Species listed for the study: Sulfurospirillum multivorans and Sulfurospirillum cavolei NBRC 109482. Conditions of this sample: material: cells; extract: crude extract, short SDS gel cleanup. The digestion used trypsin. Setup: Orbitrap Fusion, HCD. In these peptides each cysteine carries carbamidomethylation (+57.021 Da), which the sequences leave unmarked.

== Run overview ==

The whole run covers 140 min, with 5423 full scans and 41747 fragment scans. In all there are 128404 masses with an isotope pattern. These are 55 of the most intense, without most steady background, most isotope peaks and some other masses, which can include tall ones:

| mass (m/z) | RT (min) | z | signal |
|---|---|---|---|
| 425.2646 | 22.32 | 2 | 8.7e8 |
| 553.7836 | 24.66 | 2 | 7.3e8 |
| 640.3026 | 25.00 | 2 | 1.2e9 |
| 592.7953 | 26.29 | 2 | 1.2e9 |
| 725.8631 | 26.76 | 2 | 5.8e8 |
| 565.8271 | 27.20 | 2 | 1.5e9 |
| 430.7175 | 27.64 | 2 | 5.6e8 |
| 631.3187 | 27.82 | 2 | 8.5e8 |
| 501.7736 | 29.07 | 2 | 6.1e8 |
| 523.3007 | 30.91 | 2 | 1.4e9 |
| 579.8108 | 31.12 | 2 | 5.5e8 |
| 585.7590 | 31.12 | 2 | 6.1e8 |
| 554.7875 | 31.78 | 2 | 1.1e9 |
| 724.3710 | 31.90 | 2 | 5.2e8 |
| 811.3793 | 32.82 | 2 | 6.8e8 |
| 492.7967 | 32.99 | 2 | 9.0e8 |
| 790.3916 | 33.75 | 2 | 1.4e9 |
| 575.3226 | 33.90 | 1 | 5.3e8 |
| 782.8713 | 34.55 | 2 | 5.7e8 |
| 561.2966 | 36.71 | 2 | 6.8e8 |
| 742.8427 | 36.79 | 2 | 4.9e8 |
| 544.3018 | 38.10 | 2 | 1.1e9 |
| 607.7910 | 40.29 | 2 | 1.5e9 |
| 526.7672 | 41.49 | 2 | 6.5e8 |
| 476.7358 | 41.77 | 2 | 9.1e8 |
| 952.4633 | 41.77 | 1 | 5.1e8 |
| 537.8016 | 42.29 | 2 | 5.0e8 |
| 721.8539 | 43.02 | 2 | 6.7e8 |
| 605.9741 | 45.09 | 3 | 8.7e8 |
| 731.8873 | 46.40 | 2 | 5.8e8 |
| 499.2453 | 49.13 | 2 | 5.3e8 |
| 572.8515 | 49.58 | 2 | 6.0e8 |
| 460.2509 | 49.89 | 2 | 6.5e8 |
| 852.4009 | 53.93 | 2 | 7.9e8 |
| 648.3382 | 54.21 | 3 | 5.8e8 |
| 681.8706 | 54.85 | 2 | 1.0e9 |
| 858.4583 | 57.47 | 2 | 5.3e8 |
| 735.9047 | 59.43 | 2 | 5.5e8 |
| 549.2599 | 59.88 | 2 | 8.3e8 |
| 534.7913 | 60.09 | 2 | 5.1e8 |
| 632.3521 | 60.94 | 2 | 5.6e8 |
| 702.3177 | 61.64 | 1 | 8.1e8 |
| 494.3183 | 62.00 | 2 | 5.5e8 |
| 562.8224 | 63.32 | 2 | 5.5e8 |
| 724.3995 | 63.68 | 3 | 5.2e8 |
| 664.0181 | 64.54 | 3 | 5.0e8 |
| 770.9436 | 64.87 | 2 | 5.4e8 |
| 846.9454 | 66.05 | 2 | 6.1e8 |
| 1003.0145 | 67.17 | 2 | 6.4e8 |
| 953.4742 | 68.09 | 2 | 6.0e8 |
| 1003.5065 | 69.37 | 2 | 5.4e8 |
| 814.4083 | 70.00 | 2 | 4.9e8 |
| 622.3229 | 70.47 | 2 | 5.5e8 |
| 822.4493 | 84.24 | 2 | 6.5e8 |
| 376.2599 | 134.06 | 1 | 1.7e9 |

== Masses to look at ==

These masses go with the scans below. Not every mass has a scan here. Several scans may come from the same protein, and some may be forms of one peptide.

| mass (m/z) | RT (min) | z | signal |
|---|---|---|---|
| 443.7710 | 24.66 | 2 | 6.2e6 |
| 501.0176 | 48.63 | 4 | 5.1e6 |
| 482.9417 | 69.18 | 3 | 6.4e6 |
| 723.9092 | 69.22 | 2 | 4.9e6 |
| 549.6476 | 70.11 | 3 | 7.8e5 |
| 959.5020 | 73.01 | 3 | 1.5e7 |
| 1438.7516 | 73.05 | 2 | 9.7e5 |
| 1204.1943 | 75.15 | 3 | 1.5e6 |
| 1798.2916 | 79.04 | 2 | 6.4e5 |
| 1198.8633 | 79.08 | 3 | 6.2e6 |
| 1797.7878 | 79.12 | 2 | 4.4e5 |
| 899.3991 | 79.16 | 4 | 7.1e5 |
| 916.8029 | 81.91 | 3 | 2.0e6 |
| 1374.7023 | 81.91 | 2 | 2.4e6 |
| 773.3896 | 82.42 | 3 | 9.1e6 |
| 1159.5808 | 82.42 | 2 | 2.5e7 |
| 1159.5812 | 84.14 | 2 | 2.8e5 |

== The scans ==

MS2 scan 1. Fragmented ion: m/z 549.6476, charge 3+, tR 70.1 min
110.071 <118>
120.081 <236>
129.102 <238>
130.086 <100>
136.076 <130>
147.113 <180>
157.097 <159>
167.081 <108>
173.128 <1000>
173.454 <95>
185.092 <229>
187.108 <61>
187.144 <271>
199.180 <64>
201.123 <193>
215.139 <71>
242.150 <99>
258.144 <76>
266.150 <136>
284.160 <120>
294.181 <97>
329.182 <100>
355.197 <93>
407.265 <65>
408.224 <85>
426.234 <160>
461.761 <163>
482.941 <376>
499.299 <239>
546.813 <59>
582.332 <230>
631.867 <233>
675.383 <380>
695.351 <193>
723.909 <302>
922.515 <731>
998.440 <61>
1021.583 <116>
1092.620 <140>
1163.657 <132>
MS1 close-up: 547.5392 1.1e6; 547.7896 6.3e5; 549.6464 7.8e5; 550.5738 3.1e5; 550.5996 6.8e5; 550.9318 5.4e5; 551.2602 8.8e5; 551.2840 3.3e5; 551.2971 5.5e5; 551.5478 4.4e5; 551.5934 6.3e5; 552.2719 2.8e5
Putative peptide: SLPSVAAVPFRDIFK
Est. probability: 0.99
Source protein: Oxidoreductase, YkgE/YkgF-like (SMUL_1318, A0AA86ALB8)
Ion assignments: 147.113 y1; 294.181 y2; 407.265 y3; 922.515 y7; 461.761 y7^2; 1021.583 y8; 1092.620 y9; 546.813 y9^2; 1163.657 y10; 582.332 y10^2; 631.867 y11^2; 675.383 y12^2; 723.909 y13^2; 482.941 y13^3; 201.123 b2; 129.102 y1-H2O; 130.086 y1-NH3; 173.128 a2; 157.097 int. PS-CO; 167.081 int. PS-H2O; 185.092 int. PS; 187.108 int. SV; 242.150 int. VAA; 258.144 int. SVA; 266.150 int. PSV-H2O; 284.160 int. PSV; 329.182 int. SVAA; 355.197 int. PSVA; 426.234 int. PSVAA; 120.081 F immonium

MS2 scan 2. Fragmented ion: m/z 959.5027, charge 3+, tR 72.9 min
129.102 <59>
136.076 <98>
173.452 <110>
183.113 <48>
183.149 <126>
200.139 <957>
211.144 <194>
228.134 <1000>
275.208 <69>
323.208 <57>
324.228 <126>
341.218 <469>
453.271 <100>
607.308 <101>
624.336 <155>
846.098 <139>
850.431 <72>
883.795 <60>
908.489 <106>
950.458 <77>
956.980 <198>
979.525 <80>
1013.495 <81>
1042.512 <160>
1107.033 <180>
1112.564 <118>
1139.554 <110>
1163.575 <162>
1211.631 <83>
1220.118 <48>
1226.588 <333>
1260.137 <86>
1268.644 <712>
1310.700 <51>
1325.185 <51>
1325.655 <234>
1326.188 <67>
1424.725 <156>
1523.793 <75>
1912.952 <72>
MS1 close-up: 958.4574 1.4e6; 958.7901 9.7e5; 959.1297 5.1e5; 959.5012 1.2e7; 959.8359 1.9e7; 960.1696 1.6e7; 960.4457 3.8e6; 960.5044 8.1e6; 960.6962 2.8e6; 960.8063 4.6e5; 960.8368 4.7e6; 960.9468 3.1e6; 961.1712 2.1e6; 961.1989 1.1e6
Putative peptide: NILPLLEGNPEYVVVSCASCTTALKK
Est. probability: 0.99
Source protein: Oxidoreductase, YkgE/YkgF-like (SMUL_1318, A0AA86ALB8)
Ion assignments: 275.208 y2; 908.489 y8; 979.525 y9; 1139.554 y10; 1226.588 y11; 1325.655 y12; 1424.725 y13; 1523.793 y14; 1912.952 y17; 956.980 y17^2; 1042.512 y19^2; 1107.033 y20^2; 1163.575 y21^2; 1220.118 y22^2; 1268.644 y23^2; 846.098 y23^3; 1325.185 y24^2; 883.795 y24^3; 228.134 b2; 341.218 b3; 129.102 y1-H2O; 1260.137 y23-NH3^2; 323.208 b3-H2O; 200.139 a2; 183.149 int. LP-CO; 211.144 int. LP; 324.228 int. ILP; 453.271 int. PLLE; 624.336 int. PLLEGN; 136.076 Y immonium

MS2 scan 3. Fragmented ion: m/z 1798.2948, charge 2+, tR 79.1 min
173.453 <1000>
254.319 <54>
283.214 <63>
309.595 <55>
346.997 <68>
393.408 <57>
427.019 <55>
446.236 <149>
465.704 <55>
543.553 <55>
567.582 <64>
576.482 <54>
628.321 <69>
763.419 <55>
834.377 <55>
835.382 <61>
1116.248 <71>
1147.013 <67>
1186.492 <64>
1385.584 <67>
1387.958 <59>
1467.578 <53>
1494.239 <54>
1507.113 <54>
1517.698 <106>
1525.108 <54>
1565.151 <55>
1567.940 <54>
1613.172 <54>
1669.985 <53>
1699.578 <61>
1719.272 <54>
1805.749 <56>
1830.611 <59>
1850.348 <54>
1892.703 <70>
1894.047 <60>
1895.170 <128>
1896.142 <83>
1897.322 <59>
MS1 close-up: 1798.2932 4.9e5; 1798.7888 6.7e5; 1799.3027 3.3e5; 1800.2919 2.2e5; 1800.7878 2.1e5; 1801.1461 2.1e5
Putative peptide: AGIEVLFPEEQSCCGIPHWGSGSFDMAADAAER selected as M+1
Est. probability: 0.55
Source protein: Oxidoreductase, YkgE/YkgF-like (SMUL_1318, A0AA86ALB8), if the peptide is right
Ion assignments: 446.236 y4; 834.377 y8; 835.382 y8 iso1

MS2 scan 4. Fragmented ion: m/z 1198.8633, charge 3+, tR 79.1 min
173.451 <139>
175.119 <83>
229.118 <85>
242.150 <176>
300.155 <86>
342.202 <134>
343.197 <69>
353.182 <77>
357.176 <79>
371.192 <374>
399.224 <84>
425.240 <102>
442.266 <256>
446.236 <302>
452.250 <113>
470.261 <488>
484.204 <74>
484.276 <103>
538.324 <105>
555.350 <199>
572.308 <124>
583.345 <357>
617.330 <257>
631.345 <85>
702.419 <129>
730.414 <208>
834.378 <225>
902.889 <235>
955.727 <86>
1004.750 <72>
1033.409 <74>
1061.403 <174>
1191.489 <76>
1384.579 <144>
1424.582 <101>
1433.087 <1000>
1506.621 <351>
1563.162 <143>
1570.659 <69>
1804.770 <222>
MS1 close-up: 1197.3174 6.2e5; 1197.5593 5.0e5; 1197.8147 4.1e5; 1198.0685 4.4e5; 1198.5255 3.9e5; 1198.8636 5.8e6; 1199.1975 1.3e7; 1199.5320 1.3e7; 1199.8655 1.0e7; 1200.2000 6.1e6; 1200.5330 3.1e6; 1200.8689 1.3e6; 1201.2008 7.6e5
Putative peptide: AGIEVLFPEEQSCCGIPHWGSGSFDMAADAAER
Est. probability: 0.90
Source protein: Oxidoreductase, YkgE/YkgF-like (SMUL_1318, A0AA86ALB8)
Ion assignments: 175.119 y1; 446.236 y4; 834.378 y8; 1384.579 y14; 1570.659 y15; 1804.770 y17; 902.889 y17^2; 1191.489 y22^2; 1433.087 y26^2; 1506.621 y27^2; 1563.162 y28^2; 242.150 b3; 371.192 b4; 470.261 b5; 583.345 b6; 730.414 b7; 1424.582 y26-NH3^2; 353.182 b4-H2O; 452.250 b5-H2O; 343.197 a4; 442.266 a5; 555.350 a6; 702.419 a7; 229.118 int. EV; 300.155 int. GIE; 342.202 int. IEV; 399.224 int. GIEV; 484.204 int. PEEQ

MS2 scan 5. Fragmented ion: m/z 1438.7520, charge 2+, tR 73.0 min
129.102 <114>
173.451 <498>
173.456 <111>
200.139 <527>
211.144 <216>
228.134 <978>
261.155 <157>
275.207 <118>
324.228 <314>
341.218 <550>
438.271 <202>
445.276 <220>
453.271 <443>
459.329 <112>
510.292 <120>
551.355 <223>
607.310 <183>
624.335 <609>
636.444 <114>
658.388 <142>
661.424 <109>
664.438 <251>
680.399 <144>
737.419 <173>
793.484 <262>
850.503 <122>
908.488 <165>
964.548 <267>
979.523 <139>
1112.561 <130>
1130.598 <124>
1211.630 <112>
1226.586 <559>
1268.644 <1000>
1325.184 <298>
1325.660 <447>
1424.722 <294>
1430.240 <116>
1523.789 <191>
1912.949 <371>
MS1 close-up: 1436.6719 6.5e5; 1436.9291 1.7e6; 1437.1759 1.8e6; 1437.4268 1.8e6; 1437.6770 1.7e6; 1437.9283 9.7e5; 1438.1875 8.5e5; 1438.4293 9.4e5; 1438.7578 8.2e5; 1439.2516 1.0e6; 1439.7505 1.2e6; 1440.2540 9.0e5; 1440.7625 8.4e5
The same neutral mass as scan 2, in a different charge state and at about the same time. The peaks in common include that scan's y9, y11, y12, y13, y14, y17, y23^2 and y24^2.
Putative peptide: NILPLLEGNPEYVVVSCASCTTALKK
Est. probability: 0.99
Source protein: Oxidoreductase, YkgE/YkgF-like (SMUL_1318, A0AA86ALB8)
Ion assignments: 275.207 y2; 459.329 y4; 661.424 y6; 908.488 y8; 979.523 y9; 1226.586 y11; 1325.660 y12; 1424.722 y13; 1523.789 y14; 1912.949 y17; 1268.644 y23^2; 1325.184 y24^2; 228.134 b2; 341.218 b3; 438.271 b4; 551.355 b5; 664.438 b6; 793.484 b7; 850.503 b8; 964.548 b9; 129.102 y1-H2O; 200.139 a2; 636.444 a6; 1430.240 precursor-NH3^2; 211.144 int. LP; 324.228 int. ILP; 453.271 int. PLLE; 510.292 int. PLLEG; 624.335 int. PLLEGN

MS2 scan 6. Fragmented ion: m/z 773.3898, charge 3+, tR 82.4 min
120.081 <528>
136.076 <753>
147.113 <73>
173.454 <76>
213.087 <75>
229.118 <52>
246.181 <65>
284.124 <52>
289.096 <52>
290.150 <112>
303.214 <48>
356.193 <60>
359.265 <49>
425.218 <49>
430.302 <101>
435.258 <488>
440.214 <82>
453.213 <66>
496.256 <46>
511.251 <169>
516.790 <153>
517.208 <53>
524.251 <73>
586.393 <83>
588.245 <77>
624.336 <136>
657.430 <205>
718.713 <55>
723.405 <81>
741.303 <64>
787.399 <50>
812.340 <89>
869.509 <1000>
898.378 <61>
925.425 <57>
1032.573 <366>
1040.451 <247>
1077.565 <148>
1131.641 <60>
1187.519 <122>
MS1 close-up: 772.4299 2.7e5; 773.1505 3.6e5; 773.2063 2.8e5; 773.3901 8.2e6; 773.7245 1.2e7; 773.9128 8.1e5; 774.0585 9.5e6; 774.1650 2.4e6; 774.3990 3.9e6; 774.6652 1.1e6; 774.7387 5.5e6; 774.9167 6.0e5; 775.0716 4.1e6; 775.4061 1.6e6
Putative peptide: AAFYAGCALDFVYPDAGVAIVK
Est. probability: 0.99
Source protein: Oxidoreductase, YkgE/YkgF-like (SMUL_1318, A0AA86ALB8)
Ion assignments: 147.113 y1; 246.181 y2; 359.265 y3; 430.302 y4; 586.393 y6; 657.430 y7; 869.509 y9; 435.258 y9^2; 1032.573 y10; 516.790 y10^2; 1131.641 y11; 290.150 b3; 453.213 b4; 524.251 b5; 741.303 b7; 812.340 b8; 925.425 b9; 1040.451 b10; 1187.519 b11; 425.218 a4; 496.256 a5; 213.087 int. PD; 229.118 int. LD; 284.124 int. PDA; 289.096 int. AGC; 440.214 int. PDAGV; 511.251 int. PDAGVA; 120.081 F immonium; 136.076 Y immonium

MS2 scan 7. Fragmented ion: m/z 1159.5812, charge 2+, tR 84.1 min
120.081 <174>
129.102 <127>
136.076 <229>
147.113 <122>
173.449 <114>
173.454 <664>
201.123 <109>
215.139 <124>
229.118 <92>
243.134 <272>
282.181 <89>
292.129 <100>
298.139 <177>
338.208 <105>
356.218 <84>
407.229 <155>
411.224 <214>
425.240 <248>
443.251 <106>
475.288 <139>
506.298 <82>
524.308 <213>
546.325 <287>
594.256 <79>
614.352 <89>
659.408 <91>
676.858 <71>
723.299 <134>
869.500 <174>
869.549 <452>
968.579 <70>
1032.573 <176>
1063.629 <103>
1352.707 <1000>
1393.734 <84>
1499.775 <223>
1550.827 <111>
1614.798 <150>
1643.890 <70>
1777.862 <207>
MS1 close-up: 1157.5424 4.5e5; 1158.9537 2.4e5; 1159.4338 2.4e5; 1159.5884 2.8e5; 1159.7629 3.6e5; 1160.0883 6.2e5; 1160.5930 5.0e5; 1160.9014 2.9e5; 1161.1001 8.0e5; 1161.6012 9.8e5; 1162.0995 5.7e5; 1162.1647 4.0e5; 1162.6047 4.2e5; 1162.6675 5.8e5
The same neutral mass as scan 6, at another charge, but 2 min later. The peaks in common include that scan's y1, y9 and y10.
Putative peptide: AAFYAGCALDFVYPDAGVAIVK
Est. probability: 0.60
Source protein: Oxidoreductase, YkgE/YkgF-like (SMUL_1318, A0AA86ALB8), if the peptide is right
Ion assignments: 147.113 y1; 869.500 y9; 1032.573 y10; 1393.734 y13; 129.102 y1-H2O; 1777.862 y17-NH3; 723.299 b7-H2O; 120.081 F immonium; 136.076 Y immonium

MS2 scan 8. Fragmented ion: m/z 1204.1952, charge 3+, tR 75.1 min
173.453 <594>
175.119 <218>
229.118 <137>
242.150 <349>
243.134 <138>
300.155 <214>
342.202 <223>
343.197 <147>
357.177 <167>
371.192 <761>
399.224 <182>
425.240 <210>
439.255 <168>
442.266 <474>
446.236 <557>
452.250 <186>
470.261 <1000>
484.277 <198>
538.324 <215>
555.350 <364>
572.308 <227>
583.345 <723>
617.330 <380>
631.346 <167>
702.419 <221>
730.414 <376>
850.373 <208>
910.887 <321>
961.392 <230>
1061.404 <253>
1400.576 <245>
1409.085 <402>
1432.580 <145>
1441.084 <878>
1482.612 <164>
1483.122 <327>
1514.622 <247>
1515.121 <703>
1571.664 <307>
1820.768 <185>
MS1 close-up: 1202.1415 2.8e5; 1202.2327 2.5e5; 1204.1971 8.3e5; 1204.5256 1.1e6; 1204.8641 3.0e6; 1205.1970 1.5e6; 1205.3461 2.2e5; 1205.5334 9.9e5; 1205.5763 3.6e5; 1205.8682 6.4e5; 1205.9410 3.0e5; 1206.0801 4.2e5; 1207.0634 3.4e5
Relative to scan 4, the neutral mass is about 16.00 Da heavier. The peaks in common include scan 4's b3, b4, b5, b6, b7, y1 and y4. Shifted by that mass, divided by the ion's charge: that scan's y8 to 850.373, y14 to 1400.576, y17 to 1820.768, y17^2 to 910.887, y26^2 to 1441.084.
Putative peptide: AGIEVLFPEEQSCCGIPHWGSGSFDM[Oxidation]AADAAER
Est. probability: 0.90
Source protein: Oxidoreductase, YkgE/YkgF-like (SMUL_1318, A0AA86ALB8)
Ion assignments: 175.119 y1; 446.236 y4; 850.373 y8; 1400.576 y14; 1820.768 y17; 910.887 y17^2; 1441.084 y26^2; 1514.622 y27^2; 242.150 b3; 371.192 b4; 470.261 b5; 583.345 b6; 730.414 b7; 1409.085 y26-CH4SO^2; 1432.580 y26-NH3^2; 1482.612 y27-CH4SO^2; 452.250 b5-H2O; 343.197 a4; 442.266 a5; 555.350 a6; 702.419 a7; 229.118 int. EV; 243.134 int. IE; 300.155 int. GIE; 342.202 int. IEV; 399.224 int. GIEV; 1483.122 y27-CH4SO^2 iso1; 1515.121 y27^2 iso1

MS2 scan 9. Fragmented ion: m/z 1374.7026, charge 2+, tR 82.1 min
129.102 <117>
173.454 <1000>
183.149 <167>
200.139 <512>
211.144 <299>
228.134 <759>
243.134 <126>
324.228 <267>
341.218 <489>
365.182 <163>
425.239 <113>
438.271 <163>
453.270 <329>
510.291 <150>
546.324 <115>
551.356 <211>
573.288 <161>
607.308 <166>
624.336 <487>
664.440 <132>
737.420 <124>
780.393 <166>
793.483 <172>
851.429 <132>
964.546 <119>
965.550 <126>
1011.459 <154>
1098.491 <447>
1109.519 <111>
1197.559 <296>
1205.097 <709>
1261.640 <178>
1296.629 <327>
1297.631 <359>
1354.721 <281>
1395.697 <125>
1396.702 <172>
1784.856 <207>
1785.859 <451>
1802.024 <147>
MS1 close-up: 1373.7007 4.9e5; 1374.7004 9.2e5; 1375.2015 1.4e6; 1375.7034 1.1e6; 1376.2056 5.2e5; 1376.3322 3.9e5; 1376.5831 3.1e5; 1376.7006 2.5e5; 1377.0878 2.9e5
Against scan 2, the neutral mass is about 128.10 Da lighter. Shared peaks include that scan's b2 and b3. Moved by the same mass: that scan's y8 to 780.393 (y7 here), y9 to 851.429 (y8 here), y10 to 1011.459 (y9 here), y11 to 1098.491 (y10 here), y12 to 1197.559 (y11 here).
Putative peptide: NILPLLEGNPEYVVVSCASCTTALK
Est. probability: 0.99
Source protein: Oxidoreductase, YkgE/YkgF-like (SMUL_1318, A0AA86ALB8)
Ion assignments: 780.393 y7; 851.429 y8; 1011.459 y9; 1098.491 y10; 1197.559 y11; 1296.629 y12; 1395.697 y13; 1784.856 y16; 228.134 b2; 341.218 b3; 438.271 b4; 551.356 b5; 664.440 b6; 793.483 b7; 964.546 b9; 129.102 y1-H2O; 200.139 a2; 183.149 int. LP-CO; 211.144 int. LP; 243.134 int. LE; 324.228 int. ILP; 453.270 int. PLLE; 510.291 int. PLLEG; 624.336 int. PLLEGN; 965.550 b9 iso1; 1297.631 y12 iso1; 1396.702 y13 iso1

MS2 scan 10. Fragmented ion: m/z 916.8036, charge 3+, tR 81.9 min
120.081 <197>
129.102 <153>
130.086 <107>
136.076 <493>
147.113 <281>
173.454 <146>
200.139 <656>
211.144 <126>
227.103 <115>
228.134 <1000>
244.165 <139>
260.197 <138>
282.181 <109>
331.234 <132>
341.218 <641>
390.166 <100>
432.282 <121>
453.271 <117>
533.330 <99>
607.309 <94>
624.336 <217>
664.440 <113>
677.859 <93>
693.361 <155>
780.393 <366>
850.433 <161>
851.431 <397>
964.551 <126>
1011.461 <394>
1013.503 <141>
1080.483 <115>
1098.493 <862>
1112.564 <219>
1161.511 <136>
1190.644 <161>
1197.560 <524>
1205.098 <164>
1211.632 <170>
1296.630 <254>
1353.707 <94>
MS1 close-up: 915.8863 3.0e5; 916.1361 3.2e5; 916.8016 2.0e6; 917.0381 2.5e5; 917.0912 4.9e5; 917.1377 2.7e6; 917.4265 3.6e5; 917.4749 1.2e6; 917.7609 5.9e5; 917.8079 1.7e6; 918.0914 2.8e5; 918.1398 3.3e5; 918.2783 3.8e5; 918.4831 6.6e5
Same neutral mass as scan 9, at another charge and at about the same time. Recurring here: that scan's b6, b9, y7, y8, y9, y10, y11 and y12.
Putative peptide: NILPLLEGNPEYVVVSCASCTTALK
Est. probability: 0.99
Source protein: Oxidoreductase, YkgE/YkgF-like (SMUL_1318, A0AA86ALB8)
Ion assignments: 147.113 y1; 260.197 y2; 331.234 y3; 432.282 y4; 533.330 y5; 693.361 y6; 780.393 y7; 851.431 y8; 1011.461 y9; 1098.493 y10; 1197.560 y11; 1296.630 y12; 228.134 b2; 341.218 b3; 664.440 b6; 964.551 b9; 1190.644 b11; 1353.707 b12; 129.102 y1-H2O; 130.086 y1-NH3; 1080.483 y10-H2O; 200.139 a2; 211.144 int. LP; 227.103 int. PE; 390.166 int. PEY; 453.271 int. PLLE; 624.336 int. PLLEGN; 136.076 Y immonium

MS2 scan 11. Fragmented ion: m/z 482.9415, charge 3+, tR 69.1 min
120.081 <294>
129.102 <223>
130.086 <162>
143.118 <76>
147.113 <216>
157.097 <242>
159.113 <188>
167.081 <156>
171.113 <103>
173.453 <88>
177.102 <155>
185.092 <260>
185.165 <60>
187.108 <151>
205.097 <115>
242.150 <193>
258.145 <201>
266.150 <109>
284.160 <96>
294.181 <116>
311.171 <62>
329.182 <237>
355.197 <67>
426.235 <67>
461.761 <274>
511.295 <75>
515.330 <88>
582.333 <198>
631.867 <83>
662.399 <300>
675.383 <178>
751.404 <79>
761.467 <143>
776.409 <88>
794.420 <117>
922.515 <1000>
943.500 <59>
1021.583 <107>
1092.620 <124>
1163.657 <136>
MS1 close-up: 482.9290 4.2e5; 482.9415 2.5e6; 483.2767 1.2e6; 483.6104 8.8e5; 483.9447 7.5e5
Against scan 1, the neutral mass is about 200.12 Da lighter. Recurring here: that scan's y7, y7^2, y8, y9, y10, y10^2, y11^2 and y12^2.
Putative peptide: PSVAAVPFRDIFK
Est. probability: 0.99
Source protein: Oxidoreductase, YkgE/YkgF-like (SMUL_1318, A0AA86ALB8)
Ion assignments: 147.113 y1; 294.181 y2; 922.515 y7; 461.761 y7^2; 1021.583 y8; 511.295 y8^2; 1092.620 y9; 1163.657 y10; 582.333 y10^2; 631.867 y11^2; 675.383 y12^2; 185.092 b2; 284.160 b3; 355.197 b4; 426.235 b5; 129.102 y1-H2O; 130.086 y1-NH3; 167.081 b2-H2O; 266.150 b3-H2O; 157.097 a2; 143.118 int. VA-CO; 159.113 int. SV-CO; 171.113 int. VA; 187.108 int. SV; 242.150 int. VAA; 258.145 int. SVA; 329.182 int. SVAA; 776.409 int. PFRDIF; 120.081 F immonium

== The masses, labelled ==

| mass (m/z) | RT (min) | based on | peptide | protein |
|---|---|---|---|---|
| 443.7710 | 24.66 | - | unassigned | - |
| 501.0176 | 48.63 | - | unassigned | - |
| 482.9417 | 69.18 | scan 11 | PSVAAVPFRDIFK | Oxidoreductase, YkgE/YkgF-like (A0AA86ALB8) |
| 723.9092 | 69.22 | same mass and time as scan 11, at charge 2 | PSVAAVPFRDIFK | Oxidoreductase, YkgE/YkgF-like (A0AA86ALB8) |
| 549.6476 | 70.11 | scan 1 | SLPSVAAVPFRDIFK | Oxidoreductase, YkgE/YkgF-like (A0AA86ALB8) |
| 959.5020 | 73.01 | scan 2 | NILPLLEGNPEYVVVSCASCTTALKK | Oxidoreductase, YkgE/YkgF-like (A0AA86ALB8) |
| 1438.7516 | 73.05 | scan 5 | NILPLLEGNPEYVVVSCASCTTALKK | Oxidoreductase, YkgE/YkgF-like (A0AA86ALB8) |
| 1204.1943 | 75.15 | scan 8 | AGIEVLFPEEQSCCGIPHWGSGSFDM[Oxidation]AADAAER | Oxidoreductase, YkgE/YkgF-like (A0AA86ALB8) |
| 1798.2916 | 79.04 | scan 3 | AGIEVLFPEEQSCCGIPHWGSGSFDMAADAAER selected as M+1 (uncertain) | Oxidoreductase, YkgE/YkgF-like (A0AA86ALB8), if the peptide is right |
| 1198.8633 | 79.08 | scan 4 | AGIEVLFPEEQSCCGIPHWGSGSFDMAADAAER | Oxidoreductase, YkgE/YkgF-like (A0AA86ALB8) |
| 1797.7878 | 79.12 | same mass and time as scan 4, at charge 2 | AGIEVLFPEEQSCCGIPHWGSGSFDMAADAAER | Oxidoreductase, YkgE/YkgF-like (A0AA86ALB8) |
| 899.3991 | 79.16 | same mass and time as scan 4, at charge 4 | AGIEVLFPEEQSCCGIPHWGSGSFDMAADAAER | Oxidoreductase, YkgE/YkgF-like (A0AA86ALB8) |
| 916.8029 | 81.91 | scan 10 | NILPLLEGNPEYVVVSCASCTTALK | Oxidoreductase, YkgE/YkgF-like (A0AA86ALB8) |
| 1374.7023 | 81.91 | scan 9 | NILPLLEGNPEYVVVSCASCTTALK | Oxidoreductase, YkgE/YkgF-like (A0AA86ALB8) |
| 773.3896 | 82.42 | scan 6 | AAFYAGCALDFVYPDAGVAIVK | Oxidoreductase, YkgE/YkgF-like (A0AA86ALB8) |
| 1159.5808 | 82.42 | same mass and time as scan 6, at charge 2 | AAFYAGCALDFVYPDAGVAIVK | Oxidoreductase, YkgE/YkgF-like (A0AA86ALB8) |
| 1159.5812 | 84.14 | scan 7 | AAFYAGCALDFVYPDAGVAIVK (uncertain) | Oxidoreductase, YkgE/YkgF-like (A0AA86ALB8), if the peptide is right |

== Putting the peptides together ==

- Scans 1, 2, 4, 5, 6, 8, 9, 10 and 11: 6 peptides of Oxidoreductase, YkgE/YkgF-like (SMUL_1318, A0AA86ALB8). These scans cover residues 439-453, 464-485 and 490-548 of its 708 residues. Scans 3 and 7 may belong here too.